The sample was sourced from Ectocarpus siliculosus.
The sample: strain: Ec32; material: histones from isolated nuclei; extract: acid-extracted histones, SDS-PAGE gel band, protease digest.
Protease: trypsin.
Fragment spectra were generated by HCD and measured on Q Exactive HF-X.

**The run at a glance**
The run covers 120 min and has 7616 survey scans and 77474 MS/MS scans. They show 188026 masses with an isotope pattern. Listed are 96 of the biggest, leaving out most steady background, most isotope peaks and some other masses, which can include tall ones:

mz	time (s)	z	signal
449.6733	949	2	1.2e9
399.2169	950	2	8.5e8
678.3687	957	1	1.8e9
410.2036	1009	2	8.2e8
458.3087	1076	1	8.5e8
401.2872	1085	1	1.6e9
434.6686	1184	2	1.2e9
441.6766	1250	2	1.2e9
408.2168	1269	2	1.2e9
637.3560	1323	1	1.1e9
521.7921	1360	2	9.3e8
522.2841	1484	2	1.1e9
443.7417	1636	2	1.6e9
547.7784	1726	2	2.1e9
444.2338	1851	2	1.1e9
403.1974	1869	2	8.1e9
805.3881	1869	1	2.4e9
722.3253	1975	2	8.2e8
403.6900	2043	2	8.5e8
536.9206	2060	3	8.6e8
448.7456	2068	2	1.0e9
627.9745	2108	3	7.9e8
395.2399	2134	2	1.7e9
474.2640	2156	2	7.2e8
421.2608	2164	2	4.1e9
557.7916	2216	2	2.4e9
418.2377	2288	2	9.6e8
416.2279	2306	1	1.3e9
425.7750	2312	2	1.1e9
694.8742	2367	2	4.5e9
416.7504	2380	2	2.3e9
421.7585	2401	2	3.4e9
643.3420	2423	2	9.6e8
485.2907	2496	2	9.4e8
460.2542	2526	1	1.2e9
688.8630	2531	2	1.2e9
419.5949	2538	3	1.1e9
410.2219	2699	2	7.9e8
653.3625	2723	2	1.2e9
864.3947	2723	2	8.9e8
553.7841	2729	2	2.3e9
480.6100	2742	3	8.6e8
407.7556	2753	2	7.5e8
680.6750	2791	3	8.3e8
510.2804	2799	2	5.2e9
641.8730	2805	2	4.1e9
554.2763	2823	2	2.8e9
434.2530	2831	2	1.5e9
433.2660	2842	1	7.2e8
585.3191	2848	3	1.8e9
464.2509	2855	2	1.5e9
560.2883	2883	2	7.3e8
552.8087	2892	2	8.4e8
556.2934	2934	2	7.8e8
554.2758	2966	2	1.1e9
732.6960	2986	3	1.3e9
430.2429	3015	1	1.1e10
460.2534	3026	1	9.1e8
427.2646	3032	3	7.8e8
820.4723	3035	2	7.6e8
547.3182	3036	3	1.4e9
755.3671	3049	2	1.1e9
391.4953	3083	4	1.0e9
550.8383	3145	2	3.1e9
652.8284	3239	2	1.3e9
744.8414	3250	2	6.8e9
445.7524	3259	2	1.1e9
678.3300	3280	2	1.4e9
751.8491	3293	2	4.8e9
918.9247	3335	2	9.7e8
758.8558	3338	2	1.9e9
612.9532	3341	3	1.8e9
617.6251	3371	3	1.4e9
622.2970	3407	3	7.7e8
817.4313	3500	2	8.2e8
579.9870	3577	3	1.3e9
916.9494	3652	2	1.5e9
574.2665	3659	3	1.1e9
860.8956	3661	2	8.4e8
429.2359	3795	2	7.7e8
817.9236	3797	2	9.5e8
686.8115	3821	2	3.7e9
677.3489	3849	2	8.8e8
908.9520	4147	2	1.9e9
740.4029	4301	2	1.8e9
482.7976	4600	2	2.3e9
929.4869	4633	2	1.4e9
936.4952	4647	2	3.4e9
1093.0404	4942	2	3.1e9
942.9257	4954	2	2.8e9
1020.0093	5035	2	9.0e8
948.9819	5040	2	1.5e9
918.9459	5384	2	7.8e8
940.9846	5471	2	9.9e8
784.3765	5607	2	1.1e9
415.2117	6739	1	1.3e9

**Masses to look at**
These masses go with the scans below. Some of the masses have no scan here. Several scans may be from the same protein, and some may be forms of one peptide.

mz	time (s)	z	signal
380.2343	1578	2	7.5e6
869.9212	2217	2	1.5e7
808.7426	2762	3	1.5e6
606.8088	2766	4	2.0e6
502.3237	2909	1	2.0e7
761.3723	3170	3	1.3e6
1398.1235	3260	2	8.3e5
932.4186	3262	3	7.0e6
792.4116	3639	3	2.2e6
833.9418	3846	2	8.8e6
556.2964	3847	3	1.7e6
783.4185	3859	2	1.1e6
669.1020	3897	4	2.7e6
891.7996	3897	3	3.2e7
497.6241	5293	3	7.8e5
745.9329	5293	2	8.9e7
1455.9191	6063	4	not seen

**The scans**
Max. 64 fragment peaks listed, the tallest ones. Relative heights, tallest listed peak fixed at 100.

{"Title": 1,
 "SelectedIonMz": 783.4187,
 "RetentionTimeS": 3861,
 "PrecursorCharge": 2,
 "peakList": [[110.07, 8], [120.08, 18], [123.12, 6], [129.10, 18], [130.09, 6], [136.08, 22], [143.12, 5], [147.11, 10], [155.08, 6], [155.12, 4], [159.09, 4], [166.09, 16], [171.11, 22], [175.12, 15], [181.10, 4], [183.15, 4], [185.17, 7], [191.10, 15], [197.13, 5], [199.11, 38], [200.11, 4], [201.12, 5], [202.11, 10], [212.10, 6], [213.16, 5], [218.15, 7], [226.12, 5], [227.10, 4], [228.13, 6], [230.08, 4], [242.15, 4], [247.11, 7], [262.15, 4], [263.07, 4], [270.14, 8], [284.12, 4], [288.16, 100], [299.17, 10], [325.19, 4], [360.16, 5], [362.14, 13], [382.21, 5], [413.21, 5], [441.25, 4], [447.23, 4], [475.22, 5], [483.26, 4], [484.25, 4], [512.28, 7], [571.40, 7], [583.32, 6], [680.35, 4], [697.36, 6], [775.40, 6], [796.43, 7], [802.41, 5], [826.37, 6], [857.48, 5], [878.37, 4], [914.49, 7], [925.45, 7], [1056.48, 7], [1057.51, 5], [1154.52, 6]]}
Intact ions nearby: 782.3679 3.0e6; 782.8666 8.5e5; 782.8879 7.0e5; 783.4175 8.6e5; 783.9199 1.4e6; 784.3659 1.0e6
Top candidate: VGAAAAAANVTGPGGIPTA
P(correct): 0.99
Source protein: Store-operated calcium entry-associated regulatory factor (Esi_0025_0068, D7FTF2)
Peaks accounted for: 129.10 is a2, 191.10 is y2, 212.10 is internal GPG, 228.13 is b3, 270.14 is y3-H2O, 288.16 is y3, 299.17 is b4, 325.19 is internal PGGI, 441.25 is b6, 512.28 is b7, 583.32 is b8, 697.36 is b9, 796.43 is b10

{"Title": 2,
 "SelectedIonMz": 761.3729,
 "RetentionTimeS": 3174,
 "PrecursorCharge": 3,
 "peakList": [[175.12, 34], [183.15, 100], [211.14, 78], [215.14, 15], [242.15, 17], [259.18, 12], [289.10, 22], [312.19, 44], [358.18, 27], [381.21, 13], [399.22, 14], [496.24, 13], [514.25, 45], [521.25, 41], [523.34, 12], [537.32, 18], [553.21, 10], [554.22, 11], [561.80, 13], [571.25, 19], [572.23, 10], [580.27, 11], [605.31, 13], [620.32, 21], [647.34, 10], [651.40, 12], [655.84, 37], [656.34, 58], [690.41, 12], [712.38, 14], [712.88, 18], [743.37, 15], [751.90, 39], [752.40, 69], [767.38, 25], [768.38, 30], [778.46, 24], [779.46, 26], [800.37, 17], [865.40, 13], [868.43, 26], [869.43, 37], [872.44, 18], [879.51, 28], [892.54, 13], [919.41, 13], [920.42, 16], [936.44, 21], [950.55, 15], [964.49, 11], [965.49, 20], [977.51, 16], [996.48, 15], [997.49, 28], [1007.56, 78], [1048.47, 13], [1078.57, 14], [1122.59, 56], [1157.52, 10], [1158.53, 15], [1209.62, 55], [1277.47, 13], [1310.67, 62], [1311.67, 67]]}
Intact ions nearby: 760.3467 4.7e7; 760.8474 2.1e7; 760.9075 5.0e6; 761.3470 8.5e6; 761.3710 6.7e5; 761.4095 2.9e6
Top candidate: RVPAVQQLIC[+57.0215]DDSGPAGC[+57.0215]PNK
P(correct): 0.90
Source protein: Store-operated calcium entry-associated regulatory factor (Esi_0025_0068, D7FTF2)
Peaks accounted for: 523.34 is b5, 651.40 is b6, 779.46 is b7, 800.37 is y8, 892.54 is b8, 1277.47 is y12

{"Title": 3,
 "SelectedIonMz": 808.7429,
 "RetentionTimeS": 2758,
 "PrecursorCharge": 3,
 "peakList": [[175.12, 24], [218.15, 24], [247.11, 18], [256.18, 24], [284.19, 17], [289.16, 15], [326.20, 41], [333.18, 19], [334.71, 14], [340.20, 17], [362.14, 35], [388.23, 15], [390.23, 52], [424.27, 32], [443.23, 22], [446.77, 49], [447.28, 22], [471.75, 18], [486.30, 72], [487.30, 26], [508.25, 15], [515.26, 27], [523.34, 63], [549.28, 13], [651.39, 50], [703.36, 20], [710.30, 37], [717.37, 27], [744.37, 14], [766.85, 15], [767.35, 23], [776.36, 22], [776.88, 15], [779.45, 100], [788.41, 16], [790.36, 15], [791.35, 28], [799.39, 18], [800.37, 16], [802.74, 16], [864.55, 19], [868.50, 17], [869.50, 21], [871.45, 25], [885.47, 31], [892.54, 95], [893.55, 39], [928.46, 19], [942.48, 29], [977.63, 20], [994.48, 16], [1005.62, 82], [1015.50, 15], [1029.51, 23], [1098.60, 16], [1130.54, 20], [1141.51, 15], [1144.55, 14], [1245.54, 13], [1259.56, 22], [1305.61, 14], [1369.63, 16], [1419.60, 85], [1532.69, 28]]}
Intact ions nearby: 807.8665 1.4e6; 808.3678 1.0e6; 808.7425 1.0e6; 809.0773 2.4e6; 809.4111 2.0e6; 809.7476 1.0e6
Against scan 2, this peptide measures about 142.11 Da heavier. The peaks in common include that scan's b5, b6, b7 and b8. Moved by the same mass: scan 2's y8 to 942.48 (y9 here), y12 to 1419.60 (y13 here).
Top candidate: RVPAVQQLIC[+57.0215]DDSGPAGC[+71.0371]PNKK
P(correct): 0.75
Next best: other (confidence 0.25)
Source protein: Store-operated calcium entry-associated regulatory factor (Esi_0025_0068, D7FTF2), if the peptide is right
Peaks accounted for: 256.18 is b2, 326.20 is b6^2+, 340.20 is internal PNK, 390.23 is b7^2+, 424.27 is b4, 443.23 is y8^2+, 446.77 is b8^2+, 471.75 is y9^2+, 486.30 is y4, 515.26 is y10^2+, 523.34 is b5, 651.39 is b6, 710.30 is y13^2+, 717.37 is y6, 766.85 is y14^2+, 767.35 is y14^2+ M+1, 779.45 is b7, 788.41 is y7, 802.74 is p-H2O^3+, 864.55 is a8, 885.47 is y8, 892.54 is b8, 942.48 is y9, 1005.62 is b9, 1029.51 is y10, 1130.54 is b21-H2O^2+, 1144.55 is y11, 1259.56 is y12, 1419.60 is y13, 1532.69 is y14

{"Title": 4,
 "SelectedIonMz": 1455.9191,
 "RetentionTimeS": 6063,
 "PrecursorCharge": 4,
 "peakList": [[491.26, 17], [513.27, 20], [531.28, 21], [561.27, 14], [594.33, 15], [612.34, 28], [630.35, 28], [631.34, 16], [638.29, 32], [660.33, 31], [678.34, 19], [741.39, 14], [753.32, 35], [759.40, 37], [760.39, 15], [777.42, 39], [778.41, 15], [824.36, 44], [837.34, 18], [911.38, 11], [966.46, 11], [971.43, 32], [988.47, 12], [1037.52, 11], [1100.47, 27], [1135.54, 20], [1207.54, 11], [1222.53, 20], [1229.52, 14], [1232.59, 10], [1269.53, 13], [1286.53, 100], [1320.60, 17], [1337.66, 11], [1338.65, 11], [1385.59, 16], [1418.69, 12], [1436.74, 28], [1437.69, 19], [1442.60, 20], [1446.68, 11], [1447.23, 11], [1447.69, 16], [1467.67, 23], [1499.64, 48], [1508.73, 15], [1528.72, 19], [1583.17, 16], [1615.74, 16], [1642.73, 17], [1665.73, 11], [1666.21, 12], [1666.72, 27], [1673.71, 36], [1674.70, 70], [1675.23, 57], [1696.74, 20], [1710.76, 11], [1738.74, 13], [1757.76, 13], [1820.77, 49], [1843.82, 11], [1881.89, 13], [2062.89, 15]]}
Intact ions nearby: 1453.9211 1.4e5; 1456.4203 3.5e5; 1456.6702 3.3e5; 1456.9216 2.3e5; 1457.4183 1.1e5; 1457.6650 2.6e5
Top candidate: none found

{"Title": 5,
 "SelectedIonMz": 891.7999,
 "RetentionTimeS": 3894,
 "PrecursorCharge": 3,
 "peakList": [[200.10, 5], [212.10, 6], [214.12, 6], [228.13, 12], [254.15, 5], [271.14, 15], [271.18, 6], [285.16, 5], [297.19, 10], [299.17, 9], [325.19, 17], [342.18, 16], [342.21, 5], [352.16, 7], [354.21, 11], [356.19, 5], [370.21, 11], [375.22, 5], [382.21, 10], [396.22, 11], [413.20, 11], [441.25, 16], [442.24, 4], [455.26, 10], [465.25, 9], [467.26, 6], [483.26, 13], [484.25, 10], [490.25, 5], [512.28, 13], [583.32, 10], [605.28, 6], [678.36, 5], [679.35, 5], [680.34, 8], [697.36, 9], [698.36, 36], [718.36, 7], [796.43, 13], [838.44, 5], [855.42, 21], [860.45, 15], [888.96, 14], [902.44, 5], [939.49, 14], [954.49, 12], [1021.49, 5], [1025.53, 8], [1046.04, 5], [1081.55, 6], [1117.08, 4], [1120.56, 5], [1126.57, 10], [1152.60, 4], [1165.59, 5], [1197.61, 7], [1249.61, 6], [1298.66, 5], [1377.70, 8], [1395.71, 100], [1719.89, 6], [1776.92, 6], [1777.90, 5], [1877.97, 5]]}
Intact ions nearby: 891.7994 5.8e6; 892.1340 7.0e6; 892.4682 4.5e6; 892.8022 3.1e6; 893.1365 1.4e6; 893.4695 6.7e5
Relative to scan 1, the neutral mass is about 1107.56 Da heavier. The peaks in common include scan 1's b3, b4, b6, b7, b8, b9 and b10. Shifted by that mass: scan 1's y2 to 1298.66 (y12 here), y3 to 1395.71 (y13 here).
Top candidate: VGAAAAAANVTGPGGIPTATAVHLDDVEK
P(correct): 0.99
Source protein: Store-operated calcium entry-associated regulatory factor (Esi_0025_0068, D7FTF2)
Peaks accounted for: 200.10 is internal GAA, 212.10 is internal GPG, 214.12 is internal NV, 228.13 is b3, 271.14 is internal GAAA, 271.18 is a4, 285.16 is internal ANV, 299.17 is b4, 325.19 is internal PGGI, 342.21 is a5, 356.19 is internal AANV, 370.21 is b5, 375.22 is y3, 441.25 is b6, 465.25 is internal VHLD, 490.25 is y4, 512.28 is b7, 583.32 is b8, 605.28 is y5, 679.35 is b9-H2O, 680.34 is b9-NH3, 697.36 is b9, 698.36 is y13^2+, 718.36 is y6, 796.43 is b10, 855.42 is y7, 860.45 is y17^2+, 888.96 is y18^2+, 939.49 is y19^2+, 954.49 is b12, 1025.53 is y9, 1046.04 is y21^2+, 1081.55 is y22^2+, 1117.08 is y23^2+, 1126.57 is y10, 1152.60 is y24^2+, 1165.59 is b15, 1197.61 is y11, 1298.66 is y12, 1377.70 is y13-H2O, 1395.71 is y13, 1719.89 is b21, 1776.92 is y18, 1877.97 is y19

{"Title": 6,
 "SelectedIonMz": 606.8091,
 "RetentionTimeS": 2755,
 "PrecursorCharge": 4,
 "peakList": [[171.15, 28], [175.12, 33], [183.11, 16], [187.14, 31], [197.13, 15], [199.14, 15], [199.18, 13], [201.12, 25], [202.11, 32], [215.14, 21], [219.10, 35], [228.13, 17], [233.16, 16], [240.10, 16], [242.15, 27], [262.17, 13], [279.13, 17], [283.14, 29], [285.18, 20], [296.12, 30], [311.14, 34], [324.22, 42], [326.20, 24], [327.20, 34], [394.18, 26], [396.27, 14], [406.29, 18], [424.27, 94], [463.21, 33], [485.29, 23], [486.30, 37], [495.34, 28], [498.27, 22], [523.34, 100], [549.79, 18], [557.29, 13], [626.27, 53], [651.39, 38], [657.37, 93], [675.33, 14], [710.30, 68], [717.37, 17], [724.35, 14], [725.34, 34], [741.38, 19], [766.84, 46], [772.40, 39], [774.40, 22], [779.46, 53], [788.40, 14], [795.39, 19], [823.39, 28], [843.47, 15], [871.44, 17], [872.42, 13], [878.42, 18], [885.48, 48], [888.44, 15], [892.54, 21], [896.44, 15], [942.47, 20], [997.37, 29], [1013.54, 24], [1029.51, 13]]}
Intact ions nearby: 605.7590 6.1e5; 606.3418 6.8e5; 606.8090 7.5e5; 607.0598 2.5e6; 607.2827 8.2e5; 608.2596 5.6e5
Against scan 2, the neutral mass is about 142.11 Da heavier. Shared peaks include scan 2's b5, b6, b7 and b8. Moved by the same mass: scan 2's y8 to 942.47 (y9 here).
Top candidate: RVPAVQQLIC[+57.0215]DDSGPAGC[+71.0371]PNKK
P(correct): 0.75
Next best: other (confidence 0.25)
Source protein: Store-operated calcium entry-associated regulatory factor (Esi_0025_0068, D7FTF2), if the peptide is right
Peaks accounted for: 262.17 is b5^2+, 326.20 is b6^2+, 396.27 is a4, 424.27 is b4, 486.30 is y4, 495.34 is a5, 523.34 is b5, 651.39 is b6, 710.30 is y13^2+, 717.37 is y6, 766.84 is y14^2+, 779.46 is b7, 788.40 is y7, 823.39 is y15^2+, 878.42 is y16-H2O^2+, 885.48 is y8, 892.54 is b8, 942.47 is y9, 1029.51 is y10

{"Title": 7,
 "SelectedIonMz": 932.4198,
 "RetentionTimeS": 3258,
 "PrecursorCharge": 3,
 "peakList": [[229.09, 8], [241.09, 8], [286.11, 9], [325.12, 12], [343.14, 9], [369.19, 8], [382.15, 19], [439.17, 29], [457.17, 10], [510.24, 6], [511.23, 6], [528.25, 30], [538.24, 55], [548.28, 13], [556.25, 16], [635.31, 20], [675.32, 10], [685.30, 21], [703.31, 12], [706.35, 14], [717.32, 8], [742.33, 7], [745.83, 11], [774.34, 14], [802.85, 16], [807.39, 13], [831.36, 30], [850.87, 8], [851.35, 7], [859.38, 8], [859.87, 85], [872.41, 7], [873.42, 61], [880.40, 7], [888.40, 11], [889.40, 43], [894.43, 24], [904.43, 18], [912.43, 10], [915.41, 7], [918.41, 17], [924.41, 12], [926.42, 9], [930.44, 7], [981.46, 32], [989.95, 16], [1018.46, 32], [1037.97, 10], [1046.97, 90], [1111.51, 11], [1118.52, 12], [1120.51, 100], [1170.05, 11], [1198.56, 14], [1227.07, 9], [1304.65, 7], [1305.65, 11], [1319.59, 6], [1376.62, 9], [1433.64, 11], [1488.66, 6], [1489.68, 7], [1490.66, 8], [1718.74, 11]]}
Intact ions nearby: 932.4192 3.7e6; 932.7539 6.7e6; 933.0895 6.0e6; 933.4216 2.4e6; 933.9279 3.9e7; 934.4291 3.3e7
Top candidate: GGGGGGGGVFGGLFGGGGGGGGGSHSSTASGGTTGR
P(correct): 0.99
Source protein: Store-operated calcium entry-associated regulatory factor (Esi_0025_0068, D7FTF2)
Peaks accounted for: 229.09 is b4, 286.11 is b5, 325.12 is b6-H2O, 343.14 is b6, 382.15 is b7-H2O, 439.17 is b8-H2O, 457.17 is b8, 528.25 is a9, 538.24 is b9-H2O, 548.28 is y6, 556.25 is b9, 635.31 is y7, 675.32 is a10, 685.30 is b10-H2O, 703.31 is b10, 706.35 is y8, 717.32 is y17^2+, 742.33 is b11-H2O, 745.83 is y18^2+, 774.34 is y19^2+, 802.85 is y20^2+, 807.39 is y9, 831.36 is y21^2+, 850.87 is y22-H2O^2+, 851.35 is y22-NH3^2+, 859.87 is y22^2+, 894.43 is y10, 912.43 is b13-H2O, 924.41 is y23-H2O^2+, 926.42 is p-H2O^3+, 930.44 is b13, 981.46 is y11, 989.95 is y24^2+, 1018.46 is y25^2+, 1037.97 is y26-H2O^2+, 1046.97 is y26^2+, 1111.51 is y27-H2O^2+, 1118.52 is y12, 1120.51 is y27^2+, 1170.05 is y28^2+, 1198.56 is y29^2+, 1227.07 is y30^2+, 1319.59 is y15, 1376.62 is y16, 1433.64 is y17, 1490.66 is y18, 1718.74 is y22

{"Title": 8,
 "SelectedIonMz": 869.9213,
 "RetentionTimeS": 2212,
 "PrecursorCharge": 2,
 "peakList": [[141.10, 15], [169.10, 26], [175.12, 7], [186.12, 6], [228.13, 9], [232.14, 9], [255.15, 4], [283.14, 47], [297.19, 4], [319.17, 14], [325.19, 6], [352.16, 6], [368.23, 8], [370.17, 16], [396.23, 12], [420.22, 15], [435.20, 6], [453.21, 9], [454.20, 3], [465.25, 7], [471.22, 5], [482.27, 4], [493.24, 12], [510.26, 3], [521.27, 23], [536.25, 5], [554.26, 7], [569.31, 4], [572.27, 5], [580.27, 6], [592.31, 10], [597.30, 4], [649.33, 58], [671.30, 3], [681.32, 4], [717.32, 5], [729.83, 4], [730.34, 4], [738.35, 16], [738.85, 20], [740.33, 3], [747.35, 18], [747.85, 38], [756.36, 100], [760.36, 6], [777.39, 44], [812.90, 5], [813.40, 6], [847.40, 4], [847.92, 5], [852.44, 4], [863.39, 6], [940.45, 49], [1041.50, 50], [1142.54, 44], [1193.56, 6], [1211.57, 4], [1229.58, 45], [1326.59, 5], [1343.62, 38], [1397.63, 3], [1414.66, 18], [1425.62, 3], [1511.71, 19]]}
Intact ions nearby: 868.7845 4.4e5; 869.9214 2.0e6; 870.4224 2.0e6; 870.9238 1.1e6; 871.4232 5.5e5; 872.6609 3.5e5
Top candidate: GGLPANSTTYQGATTSGR
P(correct): 0.99
Source protein: Store-operated calcium entry-associated regulatory factor (Esi_0025_0068, D7FTF2)
Peaks accounted for: 141.10 is internal PA-CO, 169.10 is internal PA, 175.12 is y1, 228.13 is b3, 232.14 is y2, 283.14 is internal PAN, 297.19 is a4, 319.17 is y3, 325.19 is b4, 368.23 is a5, 370.17 is internal PANS, 396.23 is b5, 420.22 is y4, 471.22 is internal PANST, 482.27 is a6, 493.24 is b6-NH3, 510.26 is b6, 521.27 is y5, 569.31 is a7, 572.27 is internal PANSTT, 580.27 is b7-NH3, 592.31 is y6, 597.30 is b7, 649.33 is y7, 681.32 is b8-NH3, 747.35 is y15-H2O^2+, 747.85 is y15-NH3^2+, 756.36 is y15^2+, 760.36 is y8-NH3, 777.39 is y8, 812.90 is y16^2+, 940.45 is y9, 1041.50 is y10, 1142.54 is y11, 1211.57 is y12-H2O, 1229.58 is y12, 1326.59 is y13-NH3, 1343.62 is y13, 1397.63 is y14-NH3, 1414.66 is y14, 1511.71 is y15

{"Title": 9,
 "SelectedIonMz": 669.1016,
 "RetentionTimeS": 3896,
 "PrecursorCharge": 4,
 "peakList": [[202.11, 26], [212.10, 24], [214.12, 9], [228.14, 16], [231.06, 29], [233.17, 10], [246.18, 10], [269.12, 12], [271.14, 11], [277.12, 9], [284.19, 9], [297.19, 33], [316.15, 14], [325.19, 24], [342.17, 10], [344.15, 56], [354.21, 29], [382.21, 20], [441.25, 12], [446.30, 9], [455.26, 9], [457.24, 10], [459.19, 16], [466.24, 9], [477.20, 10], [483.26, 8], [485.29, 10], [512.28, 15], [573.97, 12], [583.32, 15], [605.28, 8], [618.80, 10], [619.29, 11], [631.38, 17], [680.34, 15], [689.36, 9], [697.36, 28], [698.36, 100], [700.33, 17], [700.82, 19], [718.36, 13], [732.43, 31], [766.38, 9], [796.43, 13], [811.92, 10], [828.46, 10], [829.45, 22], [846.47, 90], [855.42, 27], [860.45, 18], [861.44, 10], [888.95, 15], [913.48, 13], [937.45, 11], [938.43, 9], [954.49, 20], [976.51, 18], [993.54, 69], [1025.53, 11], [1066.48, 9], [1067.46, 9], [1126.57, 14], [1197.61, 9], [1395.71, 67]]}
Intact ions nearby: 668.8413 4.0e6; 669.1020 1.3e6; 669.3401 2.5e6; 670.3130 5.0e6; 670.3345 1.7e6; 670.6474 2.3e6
Same neutral mass as scan 5, in a different charge state and at about the same time. Recurring here: that scan's y7, y9, y10, y11, y13, y13^2+, y17^2+ and y18^2+.
Top candidate: VGAAAAAANVTGPGGIPTATAVHLDDVEK
P(correct): 0.99
Source protein: Store-operated calcium entry-associated regulatory factor (Esi_0025_0068, D7FTF2)
Peaks accounted for: 212.10 is internal GPG, 214.12 is internal AAA, 228.14 is b3, 269.12 is internal GPGG, 271.14 is internal GAAA, 325.19 is internal PGGI, 441.25 is b6, 512.28 is b7, 573.97 is y17^3+, 583.32 is b8, 605.28 is y5, 680.34 is b9-NH3, 689.36 is y13-H2O^2+, 697.36 is b9, 698.36 is y13^2+, 718.36 is y6, 796.43 is b10, 811.92 is y16^2+, 855.42 is y7, 860.45 is y17^2+, 888.95 is y18^2+, 954.49 is b12, 1025.53 is y9, 1126.57 is y10, 1197.61 is y11, 1395.71 is y13
Likely interfering peptide: DDLFNTNASIVK, 2+, precursor 668.84. Ions: 231.06 is b2, 246.18 is y2, 344.15 is b3, 446.30 is y4, 732.43 is y7, 846.47 is y8, 993.54 is y9

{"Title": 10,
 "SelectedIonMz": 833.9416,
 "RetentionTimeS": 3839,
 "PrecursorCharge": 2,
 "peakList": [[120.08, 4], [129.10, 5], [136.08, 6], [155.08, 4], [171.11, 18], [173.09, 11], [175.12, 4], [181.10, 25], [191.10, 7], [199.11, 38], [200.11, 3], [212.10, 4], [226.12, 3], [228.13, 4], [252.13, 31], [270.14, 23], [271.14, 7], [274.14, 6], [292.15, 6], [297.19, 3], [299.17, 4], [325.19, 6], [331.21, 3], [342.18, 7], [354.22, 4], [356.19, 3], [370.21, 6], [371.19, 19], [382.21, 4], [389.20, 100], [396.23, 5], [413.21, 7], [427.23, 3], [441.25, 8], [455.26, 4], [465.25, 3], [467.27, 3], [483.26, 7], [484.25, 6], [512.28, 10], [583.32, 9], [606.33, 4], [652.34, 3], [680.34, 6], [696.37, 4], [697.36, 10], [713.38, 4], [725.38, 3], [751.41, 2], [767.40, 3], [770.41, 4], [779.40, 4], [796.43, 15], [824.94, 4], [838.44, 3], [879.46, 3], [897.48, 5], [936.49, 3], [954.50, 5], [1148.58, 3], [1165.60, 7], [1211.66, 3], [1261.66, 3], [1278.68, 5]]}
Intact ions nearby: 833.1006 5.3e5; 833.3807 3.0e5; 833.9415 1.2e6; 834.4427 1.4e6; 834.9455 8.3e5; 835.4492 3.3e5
Relative to scan 1, this peptide measures about 101.05 Da heavier. The peaks in common include that scan's b3, b4, b6, b7, b8, b9 and b10. Shifted by that mass: scan 1's y2 to 292.15 (y3 here), y3 to 389.20 (y4 here).
Top candidate: VGAAAAAANVTGPGGIPTAT
P(correct): 0.99
Source protein: Store-operated calcium entry-associated regulatory factor (Esi_0025_0068, D7FTF2)
Peaks accounted for: 129.10 is a2, 155.08 is internal GP, 171.11 is internal GI, 173.09 is y2-H2O, 181.10 is internal PT-H2O, 191.10 is y2, 199.11 is internal PT, 212.10 is internal GPG, 228.13 is b3, 252.13 is internal PTA-H2O, 270.14 is internal PTA, 271.14 is internal GAAA, 274.14 is y3-H2O, 292.15 is y3, 299.17 is b4, 325.19 is internal PGGI, 356.19 is internal AANV, 370.21 is b5, 371.19 is y4-H2O, 389.20 is y4, 441.25 is b6, 512.28 is b7, 583.32 is b8, 680.34 is b9-NH3, 697.36 is b9, 713.38 is y8, 770.41 is y9, 779.40 is b10-NH3, 796.43 is b10, 824.94 is p-H2O^2+, 879.46 is b11-H2O, 897.48 is b11, 936.49 is b12-H2O, 954.50 is b12, 1148.58 is b15-NH3, 1165.60 is b15, 1261.66 is b16-NH3, 1278.68 is b16

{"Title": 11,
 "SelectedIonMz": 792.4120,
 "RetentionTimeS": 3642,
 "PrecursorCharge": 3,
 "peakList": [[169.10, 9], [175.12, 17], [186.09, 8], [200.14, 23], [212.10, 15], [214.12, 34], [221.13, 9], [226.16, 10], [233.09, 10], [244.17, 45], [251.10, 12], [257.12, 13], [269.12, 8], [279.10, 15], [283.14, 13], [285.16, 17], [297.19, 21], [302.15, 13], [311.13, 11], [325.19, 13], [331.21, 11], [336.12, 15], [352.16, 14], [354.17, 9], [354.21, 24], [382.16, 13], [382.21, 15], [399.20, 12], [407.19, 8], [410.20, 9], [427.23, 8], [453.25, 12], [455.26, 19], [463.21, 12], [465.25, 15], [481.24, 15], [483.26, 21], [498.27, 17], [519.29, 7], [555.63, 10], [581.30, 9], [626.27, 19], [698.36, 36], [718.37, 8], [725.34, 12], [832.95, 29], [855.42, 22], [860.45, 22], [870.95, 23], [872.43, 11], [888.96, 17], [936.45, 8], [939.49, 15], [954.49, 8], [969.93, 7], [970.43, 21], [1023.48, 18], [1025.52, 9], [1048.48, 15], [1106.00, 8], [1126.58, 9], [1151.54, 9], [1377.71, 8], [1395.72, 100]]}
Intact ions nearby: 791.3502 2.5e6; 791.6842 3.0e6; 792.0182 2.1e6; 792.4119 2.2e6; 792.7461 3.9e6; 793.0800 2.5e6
Compared with scan 9, the neutral mass is about 298.16 Da lighter. Recurring here: that scan's y6, y7, y9, y10, y13, y13^2+, y17^2+ and y18^2+. Moved by the same mass: that scan's b7 to 214.12 (b3 here), b8 to 285.16 (b4 here), b9 to 399.20 (b5 here), b10 to 498.27 (b6 here).
Top candidate: AAAANVTGPGGIPTATAVHLDDVEK
P(correct): 0.99
Source protein: Store-operated calcium entry-associated regulatory factor (Esi_0025_0068, D7FTF2)
Peaks accounted for: 212.10 is internal GPG, 214.12 is b3, 257.12 is internal AAN, 269.12 is internal GPGG, 285.16 is b4, 325.19 is internal PGGI, 399.20 is b5, 465.25 is internal VHLD, 481.24 is b6-NH3, 498.27 is b6, 581.30 is b7-H2O, 698.36 is y13^2+, 718.37 is y6, 855.42 is y7, 860.45 is y17^2+, 888.96 is y18^2+, 939.49 is y19^2+, 954.49 is y8, 1025.52 is y9, 1126.58 is y10, 1377.71 is y13-H2O, 1395.72 is y13

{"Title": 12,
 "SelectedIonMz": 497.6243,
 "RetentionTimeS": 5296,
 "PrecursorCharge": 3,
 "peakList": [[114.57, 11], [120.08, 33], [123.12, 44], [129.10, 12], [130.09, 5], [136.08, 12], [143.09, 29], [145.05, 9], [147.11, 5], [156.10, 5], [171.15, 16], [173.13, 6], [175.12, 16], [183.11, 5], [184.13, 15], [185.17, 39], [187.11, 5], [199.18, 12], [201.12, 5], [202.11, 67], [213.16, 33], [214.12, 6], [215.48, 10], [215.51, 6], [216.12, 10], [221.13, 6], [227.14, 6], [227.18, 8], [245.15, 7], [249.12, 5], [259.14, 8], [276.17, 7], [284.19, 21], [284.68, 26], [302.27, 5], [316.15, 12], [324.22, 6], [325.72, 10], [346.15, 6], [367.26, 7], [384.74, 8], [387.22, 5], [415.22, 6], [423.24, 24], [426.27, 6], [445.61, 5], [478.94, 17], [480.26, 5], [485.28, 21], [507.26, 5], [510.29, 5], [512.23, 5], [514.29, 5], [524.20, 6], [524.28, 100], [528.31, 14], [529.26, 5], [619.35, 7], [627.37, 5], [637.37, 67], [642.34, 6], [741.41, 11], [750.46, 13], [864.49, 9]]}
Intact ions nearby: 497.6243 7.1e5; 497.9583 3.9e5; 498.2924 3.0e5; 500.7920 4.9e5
Top candidate: VLLSDVNILTFTR
P(correct): 0.99
Source protein: Store-operated calcium entry-associated regulatory factor (Esi_0025_0068, D7FTF2)
Peaks accounted for: 120.08 is imm(F), 173.13 is internal LS-CO, 175.12 is y1, 183.11 is internal LS-H2O, 185.17 is a2, 199.18 is internal LL-CO, 201.12 is internal LS, 213.16 is b2, 214.12 is internal VN, 221.13 is internal TF-CO, 227.18 is internal LL, 249.12 is internal TF, 259.14 is y2-NH3, 276.17 is y2, 316.15 is internal LSD, 415.22 is internal LSDV, 423.24 is y3, 507.26 is y4-NH3, 510.29 is b5-H2O, 524.28 is y4, 528.31 is b5, 627.37 is b6, 637.37 is y5, 741.41 is b7, 750.46 is y6

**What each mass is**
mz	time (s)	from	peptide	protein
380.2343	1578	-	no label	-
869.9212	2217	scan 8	GGLPANSTTYQGATTSGR	Store-operated calcium entry-associated regulatory factor (D7FTF2)
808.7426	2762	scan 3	RVPAVQQLIC[+57.0215]DDSGPAGC[+71.0371]PNKK (uncertain)	Store-operated calcium entry-associated regulatory factor (D7FTF2), if the peptide is right
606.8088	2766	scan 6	RVPAVQQLIC[+57.0215]DDSGPAGC[+71.0371]PNKK (uncertain)	Store-operated calcium entry-associated regulatory factor (D7FTF2), if the peptide is right
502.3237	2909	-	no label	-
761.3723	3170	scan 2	RVPAVQQLIC[+57.0215]DDSGPAGC[+57.0215]PNK	Store-operated calcium entry-associated regulatory factor (D7FTF2)
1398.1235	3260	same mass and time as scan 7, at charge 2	GGGGGGGGVFGGLFGGGGGGGGGSHSSTASGGTTGR	Store-operated calcium entry-associated regulatory factor (D7FTF2)
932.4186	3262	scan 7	GGGGGGGGVFGGLFGGGGGGGGGSHSSTASGGTTGR	Store-operated calcium entry-associated regulatory factor (D7FTF2)
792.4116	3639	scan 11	AAAANVTGPGGIPTATAVHLDDVEK	Store-operated calcium entry-associated regulatory factor (D7FTF2)
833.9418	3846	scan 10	VGAAAAAANVTGPGGIPTAT	Store-operated calcium entry-associated regulatory factor (D7FTF2)
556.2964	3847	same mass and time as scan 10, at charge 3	VGAAAAAANVTGPGGIPTAT	Store-operated calcium entry-associated regulatory factor (D7FTF2)
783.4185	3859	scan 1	VGAAAAAANVTGPGGIPTA	Store-operated calcium entry-associated regulatory factor (D7FTF2)
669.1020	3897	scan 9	VGAAAAAANVTGPGGIPTATAVHLDDVEK	Store-operated calcium entry-associated regulatory factor (D7FTF2)
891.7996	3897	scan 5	VGAAAAAANVTGPGGIPTATAVHLDDVEK	Store-operated calcium entry-associated regulatory factor (D7FTF2)
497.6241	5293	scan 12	VLLSDVNILTFTR	Store-operated calcium entry-associated regulatory factor (D7FTF2)
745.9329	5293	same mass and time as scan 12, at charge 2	VLLSDVNILTFTR	Store-operated calcium entry-associated regulatory factor (D7FTF2)
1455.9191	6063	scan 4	no label	-

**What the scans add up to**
- Scans 1, 2, 5, 7, 8, 9, 10, 11 and 12: 8 peptides of Store-operated calcium entry-associated regulatory factor (Esi_0025_0068, D7FTF2). These scans cover residues 5-17, 25-45, 162-190, 246-263 and 297-332 of its 351 residues. Scans 3 and 6 may belong here too.